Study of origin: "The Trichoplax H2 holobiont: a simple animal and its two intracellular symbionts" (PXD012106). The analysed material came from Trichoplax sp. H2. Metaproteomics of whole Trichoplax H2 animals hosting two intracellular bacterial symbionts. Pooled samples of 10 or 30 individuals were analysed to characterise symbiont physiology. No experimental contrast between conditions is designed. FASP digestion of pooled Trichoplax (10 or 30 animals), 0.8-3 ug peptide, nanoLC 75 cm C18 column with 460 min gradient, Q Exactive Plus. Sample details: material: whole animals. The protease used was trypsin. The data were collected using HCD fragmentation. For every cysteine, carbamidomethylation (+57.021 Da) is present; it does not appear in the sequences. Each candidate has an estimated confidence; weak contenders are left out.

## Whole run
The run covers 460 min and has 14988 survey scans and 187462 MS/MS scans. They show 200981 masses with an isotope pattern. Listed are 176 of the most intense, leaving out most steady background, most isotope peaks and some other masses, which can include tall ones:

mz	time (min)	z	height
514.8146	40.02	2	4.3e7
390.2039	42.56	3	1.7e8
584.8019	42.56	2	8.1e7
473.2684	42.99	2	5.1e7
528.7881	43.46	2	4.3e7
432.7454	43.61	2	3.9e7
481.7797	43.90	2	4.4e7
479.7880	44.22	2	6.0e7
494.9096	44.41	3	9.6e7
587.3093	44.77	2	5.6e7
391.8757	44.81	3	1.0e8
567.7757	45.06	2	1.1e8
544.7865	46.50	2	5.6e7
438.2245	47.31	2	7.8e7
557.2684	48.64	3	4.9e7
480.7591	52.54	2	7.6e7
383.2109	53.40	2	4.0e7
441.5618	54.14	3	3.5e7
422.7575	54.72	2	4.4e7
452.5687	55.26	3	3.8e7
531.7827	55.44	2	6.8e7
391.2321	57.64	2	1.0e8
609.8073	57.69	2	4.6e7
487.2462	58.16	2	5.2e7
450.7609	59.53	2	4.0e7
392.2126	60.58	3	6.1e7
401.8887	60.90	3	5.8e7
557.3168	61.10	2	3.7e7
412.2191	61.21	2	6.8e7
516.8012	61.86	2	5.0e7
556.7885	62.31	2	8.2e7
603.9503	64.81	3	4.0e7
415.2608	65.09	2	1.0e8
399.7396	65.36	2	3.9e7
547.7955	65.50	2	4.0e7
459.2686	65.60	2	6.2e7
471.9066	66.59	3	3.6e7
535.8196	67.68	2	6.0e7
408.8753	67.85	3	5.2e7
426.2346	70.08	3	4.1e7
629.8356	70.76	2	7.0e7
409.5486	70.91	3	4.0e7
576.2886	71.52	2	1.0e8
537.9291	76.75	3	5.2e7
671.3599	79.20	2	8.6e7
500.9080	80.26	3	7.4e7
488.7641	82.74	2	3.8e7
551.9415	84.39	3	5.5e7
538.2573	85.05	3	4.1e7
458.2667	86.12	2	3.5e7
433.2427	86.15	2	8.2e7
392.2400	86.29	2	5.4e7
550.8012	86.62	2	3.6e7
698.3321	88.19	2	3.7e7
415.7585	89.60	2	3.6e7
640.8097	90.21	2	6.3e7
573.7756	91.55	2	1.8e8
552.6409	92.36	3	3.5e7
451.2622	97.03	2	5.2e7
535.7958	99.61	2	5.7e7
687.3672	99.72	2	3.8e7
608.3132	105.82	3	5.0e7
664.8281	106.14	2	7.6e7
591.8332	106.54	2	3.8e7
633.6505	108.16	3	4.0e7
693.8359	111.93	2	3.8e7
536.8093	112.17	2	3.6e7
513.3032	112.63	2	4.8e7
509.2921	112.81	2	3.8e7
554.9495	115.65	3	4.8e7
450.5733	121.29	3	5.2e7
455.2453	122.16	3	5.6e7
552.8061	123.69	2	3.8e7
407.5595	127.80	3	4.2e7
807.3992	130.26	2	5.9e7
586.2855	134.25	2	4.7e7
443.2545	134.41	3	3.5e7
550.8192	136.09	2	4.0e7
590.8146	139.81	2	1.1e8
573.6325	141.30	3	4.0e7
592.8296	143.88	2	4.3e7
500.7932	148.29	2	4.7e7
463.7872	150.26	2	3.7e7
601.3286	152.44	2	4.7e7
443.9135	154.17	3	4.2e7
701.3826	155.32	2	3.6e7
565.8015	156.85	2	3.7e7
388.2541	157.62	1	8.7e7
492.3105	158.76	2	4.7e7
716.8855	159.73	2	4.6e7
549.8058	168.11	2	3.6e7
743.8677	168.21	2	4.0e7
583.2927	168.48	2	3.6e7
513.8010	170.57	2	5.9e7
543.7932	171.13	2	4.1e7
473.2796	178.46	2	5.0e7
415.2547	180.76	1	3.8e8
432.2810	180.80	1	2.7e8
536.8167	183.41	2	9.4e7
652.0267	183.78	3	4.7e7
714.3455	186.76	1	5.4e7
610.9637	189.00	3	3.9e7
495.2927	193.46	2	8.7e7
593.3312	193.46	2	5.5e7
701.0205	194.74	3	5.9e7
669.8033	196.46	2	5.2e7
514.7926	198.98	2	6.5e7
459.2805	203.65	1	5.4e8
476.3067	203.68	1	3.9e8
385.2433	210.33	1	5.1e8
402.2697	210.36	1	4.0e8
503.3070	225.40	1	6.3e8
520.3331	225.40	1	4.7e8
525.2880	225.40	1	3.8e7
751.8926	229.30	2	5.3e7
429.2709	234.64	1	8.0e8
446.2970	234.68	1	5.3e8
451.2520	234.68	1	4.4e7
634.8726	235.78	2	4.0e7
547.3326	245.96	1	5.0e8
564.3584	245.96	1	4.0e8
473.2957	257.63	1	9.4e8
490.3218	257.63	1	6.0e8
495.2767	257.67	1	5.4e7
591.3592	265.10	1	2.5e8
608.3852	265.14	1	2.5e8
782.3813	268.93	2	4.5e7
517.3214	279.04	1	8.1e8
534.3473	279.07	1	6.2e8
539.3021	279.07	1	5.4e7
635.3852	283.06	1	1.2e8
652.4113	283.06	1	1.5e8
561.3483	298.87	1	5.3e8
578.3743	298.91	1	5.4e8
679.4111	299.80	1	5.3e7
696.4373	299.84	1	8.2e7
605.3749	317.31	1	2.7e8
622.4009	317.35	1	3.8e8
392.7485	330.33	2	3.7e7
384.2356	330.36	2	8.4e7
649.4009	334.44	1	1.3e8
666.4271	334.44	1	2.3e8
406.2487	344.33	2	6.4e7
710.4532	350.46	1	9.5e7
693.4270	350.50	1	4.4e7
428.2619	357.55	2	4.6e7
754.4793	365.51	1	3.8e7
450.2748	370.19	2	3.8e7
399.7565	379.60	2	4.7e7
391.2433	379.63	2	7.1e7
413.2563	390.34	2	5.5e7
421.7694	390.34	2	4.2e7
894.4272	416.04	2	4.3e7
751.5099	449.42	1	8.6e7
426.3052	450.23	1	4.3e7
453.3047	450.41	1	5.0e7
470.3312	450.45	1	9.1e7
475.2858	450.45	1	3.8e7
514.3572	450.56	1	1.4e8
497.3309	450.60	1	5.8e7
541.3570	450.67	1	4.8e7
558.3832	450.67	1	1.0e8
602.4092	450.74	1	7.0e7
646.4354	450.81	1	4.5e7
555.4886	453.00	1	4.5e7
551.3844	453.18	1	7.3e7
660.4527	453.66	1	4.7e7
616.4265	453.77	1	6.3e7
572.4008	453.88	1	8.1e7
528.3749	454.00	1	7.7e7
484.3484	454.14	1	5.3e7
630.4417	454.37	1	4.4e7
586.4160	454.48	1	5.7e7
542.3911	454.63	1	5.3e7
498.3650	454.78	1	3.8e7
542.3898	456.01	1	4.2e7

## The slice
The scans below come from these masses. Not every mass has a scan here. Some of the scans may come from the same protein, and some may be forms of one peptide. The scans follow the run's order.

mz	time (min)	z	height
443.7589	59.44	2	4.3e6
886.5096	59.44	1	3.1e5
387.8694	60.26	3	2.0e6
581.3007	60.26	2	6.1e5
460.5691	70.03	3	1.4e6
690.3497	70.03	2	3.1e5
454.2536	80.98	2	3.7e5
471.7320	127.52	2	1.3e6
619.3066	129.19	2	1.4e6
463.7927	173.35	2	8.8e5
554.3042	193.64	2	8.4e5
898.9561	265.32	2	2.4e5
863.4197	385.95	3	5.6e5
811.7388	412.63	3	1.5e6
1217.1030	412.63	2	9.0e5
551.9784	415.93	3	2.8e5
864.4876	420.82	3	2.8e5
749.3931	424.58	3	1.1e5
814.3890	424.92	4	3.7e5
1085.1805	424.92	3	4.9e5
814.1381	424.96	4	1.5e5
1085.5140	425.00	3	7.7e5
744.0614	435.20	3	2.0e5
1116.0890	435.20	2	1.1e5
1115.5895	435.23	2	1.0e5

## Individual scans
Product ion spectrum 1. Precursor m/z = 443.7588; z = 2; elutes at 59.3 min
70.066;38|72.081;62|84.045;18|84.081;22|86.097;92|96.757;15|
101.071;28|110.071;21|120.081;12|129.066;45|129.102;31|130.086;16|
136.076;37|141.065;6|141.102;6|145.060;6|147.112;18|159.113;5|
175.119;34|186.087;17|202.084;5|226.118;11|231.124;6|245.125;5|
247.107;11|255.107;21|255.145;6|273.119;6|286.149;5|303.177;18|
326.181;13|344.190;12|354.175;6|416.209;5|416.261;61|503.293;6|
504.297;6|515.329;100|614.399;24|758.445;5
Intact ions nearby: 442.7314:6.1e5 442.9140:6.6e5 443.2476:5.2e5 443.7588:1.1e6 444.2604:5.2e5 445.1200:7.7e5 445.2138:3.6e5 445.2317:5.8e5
Leading candidate: AGGSVVLQR
Certainty: secure, 99%
Not ruled out: none close
Source protein: PPM-type phosphatase domain-containing protein (TRIADDRAFT_52773, B3RKA5, Trichoplax adhaerens)
Fragment annotation: 175.119 y1 | 303.177 y2 | 416.261 y3 | 515.329 y4 | 614.399 y5 | 758.445 y7 | 129.066 b2 | 186.087 b3 | 273.119 b4 | 286.149 y2-NH3 | 255.107 b4-H2O | 354.175 b5-H2O | 101.071 a2 | 245.125 a4 | 145.060 internal GS | 202.084 internal GGS | 72.081 immonium V | 84.045 immonium Q-NH3 | 86.097 immonium L/I

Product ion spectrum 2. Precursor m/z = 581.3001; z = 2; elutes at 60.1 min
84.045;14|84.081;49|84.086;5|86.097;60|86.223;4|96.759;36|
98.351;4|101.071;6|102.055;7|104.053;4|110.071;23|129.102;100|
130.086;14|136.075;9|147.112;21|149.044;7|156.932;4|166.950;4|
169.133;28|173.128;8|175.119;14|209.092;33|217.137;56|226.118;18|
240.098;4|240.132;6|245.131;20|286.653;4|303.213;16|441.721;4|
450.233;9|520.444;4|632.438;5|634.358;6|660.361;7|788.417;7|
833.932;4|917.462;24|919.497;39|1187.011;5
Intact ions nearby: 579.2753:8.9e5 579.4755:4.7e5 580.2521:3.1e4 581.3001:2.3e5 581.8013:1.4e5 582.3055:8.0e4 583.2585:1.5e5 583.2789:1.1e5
Leading candidate: LMEQELDRK
Certainty: secure, 99%
Not ruled out: none close
Source protein: PPM-type phosphatase domain-containing protein (TRIADDRAFT_52773, B3RKA5, Trichoplax adhaerens)
Fragment annotation: 147.112 y1 | 303.213 y2 | 660.361 y5 | 788.417 y6 | 917.462 y7 | 245.131 b2 | 129.102 y1-H2O | 130.086 y1-NH3 | 450.233 y7-H2O 2+ | 217.137 a2 | 84.045 immonium E-H2O | 84.081 immonium K-NH3 | 86.097 immonium L/I | 101.071 immonium Q | 102.055 immonium E | 104.053 immonium M

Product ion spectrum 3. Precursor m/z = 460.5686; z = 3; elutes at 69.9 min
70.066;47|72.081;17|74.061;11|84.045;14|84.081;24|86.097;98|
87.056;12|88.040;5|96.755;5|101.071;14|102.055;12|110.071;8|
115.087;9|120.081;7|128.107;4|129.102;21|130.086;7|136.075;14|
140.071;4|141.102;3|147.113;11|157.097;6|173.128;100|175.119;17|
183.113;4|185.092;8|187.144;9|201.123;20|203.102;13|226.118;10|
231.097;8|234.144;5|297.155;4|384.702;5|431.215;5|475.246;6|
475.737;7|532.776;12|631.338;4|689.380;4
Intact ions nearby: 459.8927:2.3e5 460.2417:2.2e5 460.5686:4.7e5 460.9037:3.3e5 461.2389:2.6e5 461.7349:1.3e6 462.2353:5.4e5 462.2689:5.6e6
Leading candidate: SLDPQAHEVVER
Certainty: probable, 90%
Not ruled out: none close
Source protein: Importin N-terminal domain-containing protein (TRIADDRAFT_18952, B3RLJ6, Trichoplax adhaerens)
Fragment annotation: 175.119 y1 | 631.338 y5 | 384.702 y6 2+ | 532.776 y9 2+ | 201.123 b2 | 475.246 y8-H2O 2+ | 475.737 y8-NH3 2+ | 183.113 b2-H2O | 173.128 a2 | 226.118 internal PQ | 297.155 internal PQA | 70.066 immonium P | 72.081 immonium V | 84.045 immonium E-H2O | 86.097 immonium L/I | 88.040 immonium D | 101.071 immonium Q | 102.055 immonium E | 110.071 immonium H

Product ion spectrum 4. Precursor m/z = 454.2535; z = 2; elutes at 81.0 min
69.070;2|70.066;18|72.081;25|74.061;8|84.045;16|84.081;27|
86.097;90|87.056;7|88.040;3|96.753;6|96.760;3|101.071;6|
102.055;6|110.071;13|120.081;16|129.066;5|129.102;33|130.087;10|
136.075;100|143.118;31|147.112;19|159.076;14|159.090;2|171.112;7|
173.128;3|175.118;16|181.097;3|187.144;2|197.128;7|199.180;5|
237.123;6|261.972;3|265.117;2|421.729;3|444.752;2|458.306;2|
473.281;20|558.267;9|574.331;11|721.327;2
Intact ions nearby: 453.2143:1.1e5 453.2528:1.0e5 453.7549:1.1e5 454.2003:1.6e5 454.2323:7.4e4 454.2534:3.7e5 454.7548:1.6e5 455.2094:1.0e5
Leading candidate: GLYTGVAAR
Certainty: secure, 99%
Not ruled out: none close
Source protein: Solute carrier family 25 member 40 (TRIADDRAFT_53797, B3RQ70, Trichoplax adhaerens)
Fragment annotation: 175.118 y1 | 473.281 y5 | 574.331 y6 | 171.112 b2 | 143.118 a2 | 159.076 internal TG | 237.123 internal YT-CO | 265.117 internal YT | 72.081 immonium V | 74.061 immonium T | 86.097 immonium L/I | 136.075 immonium Y

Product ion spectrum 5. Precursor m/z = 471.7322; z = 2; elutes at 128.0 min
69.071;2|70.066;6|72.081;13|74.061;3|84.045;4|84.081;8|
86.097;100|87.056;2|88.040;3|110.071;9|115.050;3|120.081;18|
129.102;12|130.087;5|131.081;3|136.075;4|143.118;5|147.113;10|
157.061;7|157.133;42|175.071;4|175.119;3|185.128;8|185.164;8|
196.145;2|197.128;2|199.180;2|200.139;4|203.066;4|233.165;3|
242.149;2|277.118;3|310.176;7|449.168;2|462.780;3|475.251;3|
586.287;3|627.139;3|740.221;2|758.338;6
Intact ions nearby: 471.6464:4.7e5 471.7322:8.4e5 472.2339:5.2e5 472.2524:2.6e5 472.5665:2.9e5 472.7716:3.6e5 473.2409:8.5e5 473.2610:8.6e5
Leading candidate: ALGDFEYK
Certainty: secure, 98%
Not ruled out: none close
Source protein: PPM-type phosphatase domain-containing protein (TRIADDRAFT_52773, B3RKA5, Trichoplax adhaerens)
Fragment annotation: 147.113 y1 | 310.176 y2 | 586.287 y4 | 758.338 y6 | 185.128 b2 | 242.149 b3 | 129.102 y1-H2O | 130.087 y1-NH3 | 157.133 a2 | 277.118 internal FE | 449.168 internal GDFE | 84.045 immonium E-H2O | 84.081 immonium K-NH3 | 86.097 immonium L/I | 88.040 immonium D | 120.081 immonium F | 136.075 immonium Y

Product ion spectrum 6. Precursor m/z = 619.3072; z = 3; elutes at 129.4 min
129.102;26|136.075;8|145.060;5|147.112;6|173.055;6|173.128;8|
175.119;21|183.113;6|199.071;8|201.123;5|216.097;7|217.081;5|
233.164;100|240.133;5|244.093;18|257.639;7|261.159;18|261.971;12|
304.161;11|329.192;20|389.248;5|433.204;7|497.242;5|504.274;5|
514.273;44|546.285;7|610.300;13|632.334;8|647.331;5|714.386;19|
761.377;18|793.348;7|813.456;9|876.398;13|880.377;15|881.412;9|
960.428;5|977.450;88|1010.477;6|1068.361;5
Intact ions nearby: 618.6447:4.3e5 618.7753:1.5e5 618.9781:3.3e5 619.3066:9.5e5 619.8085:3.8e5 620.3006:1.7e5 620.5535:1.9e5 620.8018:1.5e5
Leading candidate: VGM(ox)EDAHTAIVSLPQNR at M+2
Certainty: favoured, 65%
Not ruled out: none close
Source protein: PPM-type phosphatase domain-containing protein (TRIADDRAFT_52773, B3RKA5, Trichoplax adhaerens), if the peptide is right
Fragment annotation: 175.119 y1 | 514.273 y4 | 257.639 y4 2+ | 714.386 y6 | 813.456 y7 | 497.242 y4-NH3 | 240.133 b3-CH4SO | 793.348 b8-CH4SO | 129.102 a2

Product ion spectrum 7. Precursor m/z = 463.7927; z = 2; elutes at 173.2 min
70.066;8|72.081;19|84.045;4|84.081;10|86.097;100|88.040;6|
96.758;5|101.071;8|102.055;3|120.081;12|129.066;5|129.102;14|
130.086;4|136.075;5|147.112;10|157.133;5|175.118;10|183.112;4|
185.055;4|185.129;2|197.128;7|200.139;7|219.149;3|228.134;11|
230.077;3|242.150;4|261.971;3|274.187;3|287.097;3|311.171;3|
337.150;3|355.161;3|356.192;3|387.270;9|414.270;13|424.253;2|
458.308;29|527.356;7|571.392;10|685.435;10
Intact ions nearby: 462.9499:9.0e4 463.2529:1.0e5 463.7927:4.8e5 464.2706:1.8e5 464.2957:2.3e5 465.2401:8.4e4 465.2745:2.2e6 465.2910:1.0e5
Leading candidate: GALNIALVR
Certainty: secure, 99%
Not ruled out: none close
Source protein: Importin N-terminal domain-containing protein (TRIADDRAFT_18952, B3RLJ6, Trichoplax adhaerens)
Fragment annotation: 175.118 y1 | 274.187 y2 | 387.270 y3 | 458.308 y4 | 571.392 y5 | 685.435 y6 | 129.066 b2 | 242.150 b3 | 356.192 b4 | 101.071 a2 | 157.133 internal AL-CO | 185.129 internal AL | 200.139 internal LN-CO | 228.134 internal LN | 72.081 immonium V | 86.097 immonium L/I

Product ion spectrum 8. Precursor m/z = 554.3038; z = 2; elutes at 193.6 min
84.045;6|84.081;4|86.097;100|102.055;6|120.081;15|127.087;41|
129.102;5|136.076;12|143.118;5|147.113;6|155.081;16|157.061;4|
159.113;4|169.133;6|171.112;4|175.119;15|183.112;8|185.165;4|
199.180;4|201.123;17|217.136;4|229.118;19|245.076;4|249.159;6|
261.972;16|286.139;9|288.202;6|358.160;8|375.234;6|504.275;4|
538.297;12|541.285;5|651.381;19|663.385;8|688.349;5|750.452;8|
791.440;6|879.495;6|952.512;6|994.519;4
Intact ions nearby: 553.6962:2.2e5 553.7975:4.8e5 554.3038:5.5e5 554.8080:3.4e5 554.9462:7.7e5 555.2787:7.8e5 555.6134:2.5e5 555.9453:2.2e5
Leading candidate: LDEVLYSLR
Certainty: secure, 99%
Not ruled out: none close
Source protein: PPM-type phosphatase domain-containing protein (TRIADDRAFT_52773, B3RKA5, Trichoplax adhaerens)
Fragment annotation: 175.119 y1 | 288.202 y2 | 375.234 y3 | 538.297 y4 | 651.381 y5 | 750.452 y6 | 879.495 y7 | 994.519 y8 | 229.118 b2 | 358.160 b3 | 201.123 a2 | 245.076 internal DE | 84.045 immonium E-H2O | 86.097 immonium L/I | 102.055 immonium E | 136.076 immonium Y

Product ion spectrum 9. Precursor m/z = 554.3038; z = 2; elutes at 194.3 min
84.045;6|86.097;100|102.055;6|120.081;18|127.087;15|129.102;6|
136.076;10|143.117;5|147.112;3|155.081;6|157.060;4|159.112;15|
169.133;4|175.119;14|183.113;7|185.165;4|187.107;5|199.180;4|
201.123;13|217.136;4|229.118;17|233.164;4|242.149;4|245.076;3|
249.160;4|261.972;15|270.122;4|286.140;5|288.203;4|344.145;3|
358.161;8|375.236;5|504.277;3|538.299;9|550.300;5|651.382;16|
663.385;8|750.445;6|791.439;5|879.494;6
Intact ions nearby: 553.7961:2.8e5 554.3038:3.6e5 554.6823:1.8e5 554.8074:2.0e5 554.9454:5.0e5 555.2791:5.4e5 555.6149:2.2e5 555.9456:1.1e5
Same precursor as scan 8. Recurring here: scan 8's b3, y1, y2, y3, y4, y5, y6 and y7.
Leading candidate: LDEVLYSLR
Certainty: secure, 99%
Not ruled out: none close
Source protein: PPM-type phosphatase domain-containing protein (TRIADDRAFT_52773, B3RKA5, Trichoplax adhaerens)
Fragment annotation: 175.119 y1 | 288.203 y2 | 375.236 y3 | 538.299 y4 | 651.382 y5 | 750.445 y6 | 879.494 y7 | 229.118 b2 | 358.161 b3 | 201.123 a2 | 245.076 internal DE | 344.145 internal DEV | 84.045 immonium E-H2O | 86.097 immonium L/I | 102.055 immonium E | 136.076 immonium Y

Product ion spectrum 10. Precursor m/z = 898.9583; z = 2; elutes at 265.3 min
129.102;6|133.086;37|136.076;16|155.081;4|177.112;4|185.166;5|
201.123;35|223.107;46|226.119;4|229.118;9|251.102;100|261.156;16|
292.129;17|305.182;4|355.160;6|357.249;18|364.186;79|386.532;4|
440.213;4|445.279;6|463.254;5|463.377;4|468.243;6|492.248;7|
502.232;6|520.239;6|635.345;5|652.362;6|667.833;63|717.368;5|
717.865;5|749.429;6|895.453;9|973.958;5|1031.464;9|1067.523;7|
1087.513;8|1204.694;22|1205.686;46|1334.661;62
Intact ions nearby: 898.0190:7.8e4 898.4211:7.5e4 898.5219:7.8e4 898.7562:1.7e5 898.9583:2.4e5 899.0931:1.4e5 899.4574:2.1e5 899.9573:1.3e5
Leading candidate: SYIVPGLGDAGDLAYGTK
Certainty: probable, 90%
Not ruled out: none close
Source protein: uracil phosphoribosyltransferase (TRIADDRAFT_19984, B3RI24, Trichoplax adhaerens)
Fragment annotation: 305.182 y3 | 468.243 y4 | 652.362 y6 | 895.453 y9 | 1334.661 y14 | 667.833 y14 2+ | 717.368 y15 2+ | 251.102 b2 | 364.186 b3 | 463.254 b4 | 129.102 y1-H2O | 635.345 y6-NH3 | 223.107 a2 | 155.081 internal PG | 201.123 internal DL-CO | 229.118 internal DL | 292.129 internal AYG | 440.213 internal PGLGD | 136.076 immonium Y | 717.865 y15 2+ isotope

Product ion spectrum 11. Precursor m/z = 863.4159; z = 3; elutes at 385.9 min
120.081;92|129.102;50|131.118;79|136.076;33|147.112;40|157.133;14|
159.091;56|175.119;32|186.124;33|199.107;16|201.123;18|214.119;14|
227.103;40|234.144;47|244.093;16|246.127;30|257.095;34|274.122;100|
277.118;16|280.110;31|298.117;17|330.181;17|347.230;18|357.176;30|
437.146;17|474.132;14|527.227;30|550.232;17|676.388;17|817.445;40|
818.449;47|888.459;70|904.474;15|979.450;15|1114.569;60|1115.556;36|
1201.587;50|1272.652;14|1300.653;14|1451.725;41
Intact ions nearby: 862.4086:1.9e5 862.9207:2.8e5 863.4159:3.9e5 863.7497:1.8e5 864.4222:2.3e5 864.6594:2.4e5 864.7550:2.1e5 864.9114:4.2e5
Leading candidate: CNSELSQLDQLVSPEPDVMSIAR
Certainty: probable, 90%
Not ruled out: none close
Source protein: PPM-type phosphatase domain-containing protein (TRIADDRAFT_52773, B3RKA5, Trichoplax adhaerens)
Fragment annotation: 175.119 y1 | 676.388 y6 | 888.459 y8 | 1114.569 y10 | 1201.587 y11 | 1300.653 y12 | 330.181 y6-NH3 2+ | 474.132 b4-NH3

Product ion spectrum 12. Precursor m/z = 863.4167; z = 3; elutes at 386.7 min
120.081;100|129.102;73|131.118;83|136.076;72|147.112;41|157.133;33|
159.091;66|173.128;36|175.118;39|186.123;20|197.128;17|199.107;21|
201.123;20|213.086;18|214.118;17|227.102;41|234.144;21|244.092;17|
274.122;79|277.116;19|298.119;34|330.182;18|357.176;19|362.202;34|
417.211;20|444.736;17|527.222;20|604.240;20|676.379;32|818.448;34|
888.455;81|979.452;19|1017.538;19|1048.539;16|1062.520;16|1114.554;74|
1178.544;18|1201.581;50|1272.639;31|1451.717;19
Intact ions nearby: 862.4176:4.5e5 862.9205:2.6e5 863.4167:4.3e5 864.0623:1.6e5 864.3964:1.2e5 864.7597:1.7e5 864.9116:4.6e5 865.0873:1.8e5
Same precursor as scan 11. Recurring here: that scan's y1, y6, y8, y10 and y11.
Leading candidate: CNSELSQLDQLVSPEPDVMSIAR
Certainty: probable, 90%
Not ruled out: none close
Source protein: PPM-type phosphatase domain-containing protein (TRIADDRAFT_52773, B3RKA5, Trichoplax adhaerens)
Fragment annotation: 175.118 y1 | 676.379 y6 | 888.455 y8 | 444.736 y8 2+ | 1114.554 y10 | 1201.581 y11 | 604.240 b5 | 330.182 y6-NH3 2+ | 357.176 internal QLD

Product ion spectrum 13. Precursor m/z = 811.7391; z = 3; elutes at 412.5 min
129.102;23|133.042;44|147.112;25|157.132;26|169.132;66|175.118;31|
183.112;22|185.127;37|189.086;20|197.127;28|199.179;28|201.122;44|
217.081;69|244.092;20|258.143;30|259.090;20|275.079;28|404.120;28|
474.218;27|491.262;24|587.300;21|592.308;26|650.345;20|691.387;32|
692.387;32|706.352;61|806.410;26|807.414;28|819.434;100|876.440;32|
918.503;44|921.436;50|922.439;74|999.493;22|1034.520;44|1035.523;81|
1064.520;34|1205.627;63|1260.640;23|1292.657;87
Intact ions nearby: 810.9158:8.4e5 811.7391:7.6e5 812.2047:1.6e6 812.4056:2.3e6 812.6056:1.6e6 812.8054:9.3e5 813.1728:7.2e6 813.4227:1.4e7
Leading candidate: LAITNDLEEICNEVLNTCLAK
Certainty: probable, 90%
Not ruled out: none close
Source protein: PPM-type phosphatase domain-containing protein (TRIADDRAFT_52773, B3RKA5, Trichoplax adhaerens)
Fragment annotation: 147.112 y1 | 491.262 y4 | 592.308 y5 | 706.352 y6 | 819.434 y7 | 918.503 y8 | 185.127 b2 | 999.493 b9 | 129.102 y1-H2O | 201.122 y2-NH3 | 157.132 a2 | 404.120 internal CNE | 133.042 immonium C(cam)
Apparently also in the isolation window: TDISGLIDDAFNLAR, charge 2, m/z 810.92; its peaks: 175.118 y1 | 217.081 b2 | 474.218 b5 | 587.300 b6 | 691.387 y6 | 806.410 y7 | 921.436 y8 | 1034.520 y9

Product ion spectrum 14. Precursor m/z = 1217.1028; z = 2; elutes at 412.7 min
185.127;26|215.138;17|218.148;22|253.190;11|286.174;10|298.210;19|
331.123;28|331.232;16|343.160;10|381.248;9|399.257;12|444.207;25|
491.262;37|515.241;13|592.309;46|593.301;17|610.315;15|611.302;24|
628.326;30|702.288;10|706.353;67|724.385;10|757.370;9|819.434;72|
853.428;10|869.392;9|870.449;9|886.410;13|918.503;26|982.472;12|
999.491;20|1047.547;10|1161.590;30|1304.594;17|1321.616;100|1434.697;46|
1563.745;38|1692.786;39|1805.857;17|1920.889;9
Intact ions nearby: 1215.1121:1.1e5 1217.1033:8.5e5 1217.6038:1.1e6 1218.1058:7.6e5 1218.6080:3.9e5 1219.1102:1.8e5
The same neutral mass as scan 13, in a different charge state and at about the same time. The peaks in common include that scan's b2, b9, y4, y5, y6, y7 and y8.
Leading candidate: LAITNDLEEICNEVLNTCLAK
Certainty: secure, 99%
Not ruled out: none close
Source protein: PPM-type phosphatase domain-containing protein (TRIADDRAFT_52773, B3RKA5, Trichoplax adhaerens)
Fragment annotation: 218.148 y2 | 331.232 y3 | 491.262 y4 | 592.309 y5 | 706.353 y6 | 819.434 y7 | 918.503 y8 | 1047.547 y9 | 1161.590 y10 | 1321.616 y11 | 1434.697 y12 | 1563.745 y13 | 1692.786 y14 | 1805.857 y15 | 1920.889 y16 | 185.127 b2 | 298.210 b3 | 399.257 b4 | 628.326 b6 | 870.449 b8 | 999.491 b9 | 1304.594 y11-NH3 | 381.248 b4-H2O | 610.315 b6-H2O | 611.302 b6-NH3 | 724.385 b7-NH3 | 853.428 b8-NH3 | 982.472 b9-NH3 | 215.138 internal IT | 286.174 internal AIT | 331.123 internal TND | 343.160 internal NDL | 444.207 internal ITND

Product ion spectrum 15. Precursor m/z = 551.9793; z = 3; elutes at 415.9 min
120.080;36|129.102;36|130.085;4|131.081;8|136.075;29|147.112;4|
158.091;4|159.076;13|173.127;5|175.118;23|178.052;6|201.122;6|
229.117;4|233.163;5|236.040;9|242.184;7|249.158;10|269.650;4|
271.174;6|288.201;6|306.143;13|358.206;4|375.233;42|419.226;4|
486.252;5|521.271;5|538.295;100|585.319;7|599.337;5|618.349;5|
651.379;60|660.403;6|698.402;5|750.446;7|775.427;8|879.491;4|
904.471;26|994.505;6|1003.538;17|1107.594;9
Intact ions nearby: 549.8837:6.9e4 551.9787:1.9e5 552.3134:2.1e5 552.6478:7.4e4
Compared with scan 8, the neutral mass is about 546.32 Da heavier. The peaks in common include that scan's y1, y2, y3, y4, y5, y6, y7 and y8. Shifted by that mass: scan 8's b2 to 775.427 (b7 here), b3 to 904.471 (b8 here).
Leading candidate: TGFLKLDEVLYSLR
Certainty: secure, 99%
Not ruled out: none close
Source protein: PPM-type phosphatase domain-containing protein (TRIADDRAFT_52773, B3RKA5, Trichoplax adhaerens)
Fragment annotation: 175.118 y1 | 288.201 y2 | 375.233 y3 | 538.295 y4 | 269.650 y4 2+ | 651.379 y5 | 750.446 y6 | 879.491 y7 | 994.505 y8 | 1107.594 y9 | 618.349 y10 2+ | 159.076 b2 | 306.143 b3 | 419.226 b4 | 660.403 b6 | 775.427 b7 | 904.471 b8 | 1003.538 b9 | 158.091 y1-NH3 | 271.174 y2-NH3 | 358.206 y3-NH3 | 521.271 y4-NH3 | 131.081 a2 | 173.127 internal SL-CO | 201.122 internal SL | 229.117 internal LD | 242.184 internal LK | 486.252 internal KLDE | 120.080 immonium F | 136.075 immonium Y

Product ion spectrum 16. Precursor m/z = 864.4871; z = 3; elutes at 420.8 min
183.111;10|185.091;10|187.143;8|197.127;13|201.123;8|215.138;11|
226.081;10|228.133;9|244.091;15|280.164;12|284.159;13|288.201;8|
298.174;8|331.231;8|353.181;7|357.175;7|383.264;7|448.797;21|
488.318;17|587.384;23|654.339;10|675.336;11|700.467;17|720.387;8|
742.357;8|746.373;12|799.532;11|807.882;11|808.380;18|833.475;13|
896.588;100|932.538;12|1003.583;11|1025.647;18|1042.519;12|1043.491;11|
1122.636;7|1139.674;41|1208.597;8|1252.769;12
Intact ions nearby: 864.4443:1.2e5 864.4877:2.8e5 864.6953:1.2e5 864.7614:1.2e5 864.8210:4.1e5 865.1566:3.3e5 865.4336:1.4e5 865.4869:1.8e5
Leading candidate: VTTPLGNVEMPSLINEPVIVSILR
Certainty: probable, 90%
Not ruled out: none close
Source protein: uracil phosphoribosyltransferase (TRIADDRAFT_19984, B3RI24, Trichoplax adhaerens)
Fragment annotation: 288.201 y2 | 488.318 y4 | 587.384 y5 | 700.467 y6 | 799.532 y7 | 896.588 y8 | 448.797 y8 2+ | 1139.674 y10 | 1252.769 y11 | 201.123 b2 | 1042.519 b10 | 1122.636 y10-NH3 | 183.111 b2-H2O | 284.159 b3-H2O | 1208.597 b12-H2O | 185.091 internal PS | 197.127 internal PV | 226.081 internal NE-H2O | 228.133 internal IN | 244.091 internal NE | 280.164 internal PSL-H2O | 298.174 internal PSL | 357.175 internal INE | 654.339 internal PSLINE

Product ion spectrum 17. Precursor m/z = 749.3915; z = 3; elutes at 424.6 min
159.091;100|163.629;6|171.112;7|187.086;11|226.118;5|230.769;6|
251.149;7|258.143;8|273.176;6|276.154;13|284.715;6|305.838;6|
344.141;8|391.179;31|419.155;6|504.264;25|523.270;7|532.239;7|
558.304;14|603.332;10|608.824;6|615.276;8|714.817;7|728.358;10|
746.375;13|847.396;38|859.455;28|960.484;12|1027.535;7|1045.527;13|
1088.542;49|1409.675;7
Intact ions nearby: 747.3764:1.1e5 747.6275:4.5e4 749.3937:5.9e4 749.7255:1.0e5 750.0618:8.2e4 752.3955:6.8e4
Leading candidate: IPSSM(ox)LTIWLGAIDEVLDEK
Certainty: secure, 99%
Not ruled out: none close
Source protein: uracil phosphoribosyltransferase (TRIADDRAFT_19984, B3RI24, Trichoplax adhaerens)
Fragment annotation: 276.154 y2 | 391.179 y3 | 504.264 y4 | 603.332 y5 | 847.396 y7 | 960.484 y8 | 1088.542 y10 | 532.239 b5 | 746.375 b7 | 859.455 b8 | 1045.527 b9 | 258.143 y2-H2O | 728.358 b7-H2O | 171.112 internal LG | 344.141 internal DEV | 419.155 internal PSSM(ox) | 159.091 immonium W

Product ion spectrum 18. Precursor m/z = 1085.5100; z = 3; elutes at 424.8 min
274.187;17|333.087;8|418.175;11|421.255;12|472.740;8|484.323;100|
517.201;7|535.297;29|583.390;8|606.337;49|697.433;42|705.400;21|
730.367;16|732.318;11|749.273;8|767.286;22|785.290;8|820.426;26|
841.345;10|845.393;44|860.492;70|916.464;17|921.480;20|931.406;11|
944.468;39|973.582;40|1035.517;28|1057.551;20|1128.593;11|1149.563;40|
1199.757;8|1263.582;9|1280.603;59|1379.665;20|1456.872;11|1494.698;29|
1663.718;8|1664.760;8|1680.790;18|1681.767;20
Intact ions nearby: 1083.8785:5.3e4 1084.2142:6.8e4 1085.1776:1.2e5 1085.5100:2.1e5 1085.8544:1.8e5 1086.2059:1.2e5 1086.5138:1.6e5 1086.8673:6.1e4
Leading candidate: DPKDEFIVLACDGIWDVMNNTDVANFVR at M+1
Certainty: secure, 99%
Not ruled out: none close
Source protein: PPM-type phosphatase domain-containing protein (TRIADDRAFT_52773, B3RKA5, Trichoplax adhaerens)
Fragment annotation: 274.187 y2 | 421.255 y3 | 535.297 y4 | 606.337 y5 | 705.400 y6 | 820.426 y7 | 921.480 y8 | 1035.517 y9 | 1149.563 y10 | 1280.603 y11 | 1379.665 y12 | 1494.698 y13 | 1680.790 y14 | 732.318 b6 | 845.393 b7 | 944.468 b8 | 472.740 b8 2+ | 1057.551 b9 | 1128.593 b10 | 1263.582 y11-NH3 | 333.087 internal CDG

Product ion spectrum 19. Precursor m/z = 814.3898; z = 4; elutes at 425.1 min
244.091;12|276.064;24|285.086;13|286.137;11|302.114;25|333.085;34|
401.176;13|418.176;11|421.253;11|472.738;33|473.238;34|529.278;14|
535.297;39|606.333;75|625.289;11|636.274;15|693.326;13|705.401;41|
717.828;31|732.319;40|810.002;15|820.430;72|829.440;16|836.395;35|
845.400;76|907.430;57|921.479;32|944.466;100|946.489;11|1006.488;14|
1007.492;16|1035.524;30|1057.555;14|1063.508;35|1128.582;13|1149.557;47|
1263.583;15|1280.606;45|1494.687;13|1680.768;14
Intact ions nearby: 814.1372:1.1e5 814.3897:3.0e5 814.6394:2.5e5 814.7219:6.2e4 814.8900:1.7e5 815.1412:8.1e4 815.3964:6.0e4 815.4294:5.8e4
Leading candidate: DPKDEFIVLACDGIWDVMNNTDVANFVR at M+1
Certainty: secure, 99%
Not ruled out: none close
Source protein: PPM-type phosphatase domain-containing protein (TRIADDRAFT_52773, B3RKA5, Trichoplax adhaerens)
Fragment annotation: 421.253 y3 | 535.297 y4 | 606.333 y5 | 705.401 y6 | 820.430 y7 | 921.479 y8 | 1035.524 y9 | 1149.557 y10 | 1280.606 y11 | 1494.687 y13 | 1680.768 y14 | 732.319 b6 | 845.400 b7 | 944.466 b8 | 472.738 b8 2+ | 1057.555 b9 | 529.278 b9 2+ | 1128.582 b10 | 1263.583 y11-NH3 | 693.326 b12-H2O 2+ | 276.064 internal CD | 286.137 internal DGI | 302.114 internal WD | 333.085 internal CDG | 473.238 b8 2+ isotope

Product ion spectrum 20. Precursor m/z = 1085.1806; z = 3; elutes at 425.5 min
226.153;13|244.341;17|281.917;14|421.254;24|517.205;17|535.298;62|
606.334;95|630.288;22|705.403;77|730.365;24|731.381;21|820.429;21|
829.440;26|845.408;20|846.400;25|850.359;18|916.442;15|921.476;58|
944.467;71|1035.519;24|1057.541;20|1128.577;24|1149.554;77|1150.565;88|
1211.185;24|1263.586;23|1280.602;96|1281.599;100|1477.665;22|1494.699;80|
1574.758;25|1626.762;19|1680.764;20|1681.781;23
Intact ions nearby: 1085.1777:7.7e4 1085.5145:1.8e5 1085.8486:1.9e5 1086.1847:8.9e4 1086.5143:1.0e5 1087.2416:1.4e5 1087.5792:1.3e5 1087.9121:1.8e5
Leading candidate: DPKDEFIVLACDGIWDVMNNTDVANFVR
Certainty: secure, 99%
Not ruled out: none close
Source protein: PPM-type phosphatase domain-containing protein (TRIADDRAFT_52773, B3RKA5, Trichoplax adhaerens)
Fragment annotation: 421.254 y3 | 535.298 y4 | 606.334 y5 | 705.403 y6 | 820.429 y7 | 921.476 y8 | 1035.519 y9 | 1149.554 y10 | 1280.602 y11 | 1494.699 y13 | 1680.764 y14 | 845.408 b7 | 944.467 b8 | 1057.541 b9 | 1128.577 b10 | 1263.586 y11-NH3 | 1477.665 y13-NH3 | 226.153 internal PK | 1150.565 y10 isotope | 1281.599 y11 isotope | 1681.781 y14 isotope

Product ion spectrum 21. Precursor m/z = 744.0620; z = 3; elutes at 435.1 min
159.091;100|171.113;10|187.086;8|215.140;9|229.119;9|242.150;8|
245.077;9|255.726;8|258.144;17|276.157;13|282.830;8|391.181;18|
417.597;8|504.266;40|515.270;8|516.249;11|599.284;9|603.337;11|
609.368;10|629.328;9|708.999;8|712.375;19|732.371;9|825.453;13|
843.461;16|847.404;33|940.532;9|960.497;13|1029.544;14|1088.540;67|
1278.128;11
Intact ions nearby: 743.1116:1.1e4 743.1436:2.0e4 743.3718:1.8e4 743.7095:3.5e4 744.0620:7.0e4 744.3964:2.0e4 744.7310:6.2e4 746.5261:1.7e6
Compared with scan 17, the neutral mass is about 15.99 Da lighter. The peaks in common include that scan's y2, y3, y4, y5, y7, y8 and y10. Shifted by that mass: that scan's b5 to 516.249, b8 to 843.461, b9 to 1029.544.
Leading candidate: IPSSMLTIWLGAIDEVLDEK
Certainty: secure, 99%
Not ruled out: none close
Source protein: uracil phosphoribosyltransferase (TRIADDRAFT_19984, B3RI24, Trichoplax adhaerens)
Fragment annotation: 276.157 y2 | 391.181 y3 | 504.266 y4 | 603.337 y5 | 732.371 y6 | 847.404 y7 | 960.497 y8 | 1088.540 y10 | 516.249 b5 | 629.328 b6 | 843.461 b8 | 1029.544 b9 | 258.144 y2-H2O | 187.086 y3-H2O 2+ | 712.375 b7-H2O | 825.453 b8-H2O | 171.113 internal LG | 215.140 internal LT | 229.119 internal ID | 242.150 internal LGA | 245.077 internal DE | 159.091 immonium W

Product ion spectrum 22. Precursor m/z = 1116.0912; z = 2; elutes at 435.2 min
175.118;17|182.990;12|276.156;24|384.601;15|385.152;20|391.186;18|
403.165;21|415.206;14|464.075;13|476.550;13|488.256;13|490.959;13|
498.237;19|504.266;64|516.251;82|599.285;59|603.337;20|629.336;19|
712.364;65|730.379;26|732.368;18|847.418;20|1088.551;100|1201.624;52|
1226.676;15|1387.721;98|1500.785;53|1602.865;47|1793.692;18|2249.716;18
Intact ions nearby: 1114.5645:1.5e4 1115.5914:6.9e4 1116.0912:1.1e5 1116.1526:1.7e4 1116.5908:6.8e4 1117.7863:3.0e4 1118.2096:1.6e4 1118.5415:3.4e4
Leading candidate: IPSSMLTIWLGAIDEVLDEK at M+1
Certainty: secure, 99%
Not ruled out: none close
Source protein: uracil phosphoribosyltransferase (TRIADDRAFT_19984, B3RI24, Trichoplax adhaerens)
Fragment annotation: 276.156 y2 | 391.186 y3 | 504.266 y4 | 603.337 y5 | 732.368 y6 | 847.418 y7 | 1088.551 y10 | 1201.624 y11 | 1387.721 y12 | 1500.785 y13 | 516.251 b5 | 629.336 b6 | 730.379 b7 | 498.237 b5-H2O | 712.364 b7-H2O | 488.256 a5 | 403.165 internal PSSM

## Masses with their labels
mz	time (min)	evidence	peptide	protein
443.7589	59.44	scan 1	AGGSVVLQR	PPM-type phosphatase domain-containing protein (B3RKA5)
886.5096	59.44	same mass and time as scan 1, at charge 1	AGGSVVLQR	PPM-type phosphatase domain-containing protein (B3RKA5)
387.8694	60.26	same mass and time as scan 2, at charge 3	LMEQELDRK	PPM-type phosphatase domain-containing protein (B3RKA5)
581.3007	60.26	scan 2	LMEQELDRK	PPM-type phosphatase domain-containing protein (B3RKA5)
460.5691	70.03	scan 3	SLDPQAHEVVER	Importin N-terminal domain-containing protein (B3RLJ6)
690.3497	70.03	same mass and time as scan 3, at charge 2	SLDPQAHEVVER	Importin N-terminal domain-containing protein (B3RLJ6)
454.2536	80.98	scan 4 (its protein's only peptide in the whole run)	GLYTGVAAR	Solute carrier family 25 member 40 (B3RQ70) (rests on one peptide)
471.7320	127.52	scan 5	ALGDFEYK	PPM-type phosphatase domain-containing protein (B3RKA5)
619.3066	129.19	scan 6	VGM(ox)EDAHTAIVSLPQNR at M+2 (uncertain)	PPM-type phosphatase domain-containing protein (B3RKA5), if the peptide is right
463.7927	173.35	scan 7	GALNIALVR	Importin N-terminal domain-containing protein (B3RLJ6)
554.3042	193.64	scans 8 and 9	LDEVLYSLR	PPM-type phosphatase domain-containing protein (B3RKA5)
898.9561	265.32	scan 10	SYIVPGLGDAGDLAYGTK	uracil phosphoribosyltransferase (B3RI24)
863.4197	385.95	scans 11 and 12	CNSELSQLDQLVSPEPDVMSIAR	PPM-type phosphatase domain-containing protein (B3RKA5)
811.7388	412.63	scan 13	LAITNDLEEICNEVLNTCLAK	PPM-type phosphatase domain-containing protein (B3RKA5)
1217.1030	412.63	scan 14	LAITNDLEEICNEVLNTCLAK	PPM-type phosphatase domain-containing protein (B3RKA5)
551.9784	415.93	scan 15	TGFLKLDEVLYSLR	PPM-type phosphatase domain-containing protein (B3RKA5)
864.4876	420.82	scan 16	VTTPLGNVEMPSLINEPVIVSILR	uracil phosphoribosyltransferase (B3RI24)
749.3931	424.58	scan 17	IPSSM(ox)LTIWLGAIDEVLDEK	uracil phosphoribosyltransferase (B3RI24)
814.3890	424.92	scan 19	DPKDEFIVLACDGIWDVMNNTDVANFVR at M+1	PPM-type phosphatase domain-containing protein (B3RKA5)
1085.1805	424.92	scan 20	DPKDEFIVLACDGIWDVMNNTDVANFVR	PPM-type phosphatase domain-containing protein (B3RKA5)
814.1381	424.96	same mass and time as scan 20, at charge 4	DPKDEFIVLACDGIWDVMNNTDVANFVR	PPM-type phosphatase domain-containing protein (B3RKA5)
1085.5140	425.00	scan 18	DPKDEFIVLACDGIWDVMNNTDVANFVR at M+1	PPM-type phosphatase domain-containing protein (B3RKA5)
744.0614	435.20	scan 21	IPSSMLTIWLGAIDEVLDEK	uracil phosphoribosyltransferase (B3RI24)
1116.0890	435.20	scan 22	IPSSMLTIWLGAIDEVLDEK at M+1	uracil phosphoribosyltransferase (B3RI24)
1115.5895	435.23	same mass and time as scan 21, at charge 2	IPSSMLTIWLGAIDEVLDEK	uracil phosphoribosyltransferase (B3RI24)

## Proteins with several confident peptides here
- Scans 1, 2, 5, 8, 9, 11, 12, 13, 14, 15, 18, 19 and 20: 8 peptides of PPM-type phosphatase domain-containing protein (TRIADDRAFT_52773, B3RKA5, Trichoplax adhaerens). These scans cover residues 121-134, 206-214, 224-282, 285-305 and 330-338 of its 432 residues. Scan 6 may belong here too.
- Scans 3 and 7: 2 peptides of Importin N-terminal domain-containing protein (TRIADDRAFT_18952, B3RLJ6, Trichoplax adhaerens). These scans cover residues 13-24 and 165-173 of its 1027 residues.
- Scans 10, 16, 17, 21 and 22: 3 peptides of uracil phosphoribosyltransferase (TRIADDRAFT_19984, B3RI24, Trichoplax adhaerens). These scans cover residues 64-87 and 186-223 of its 224 residues.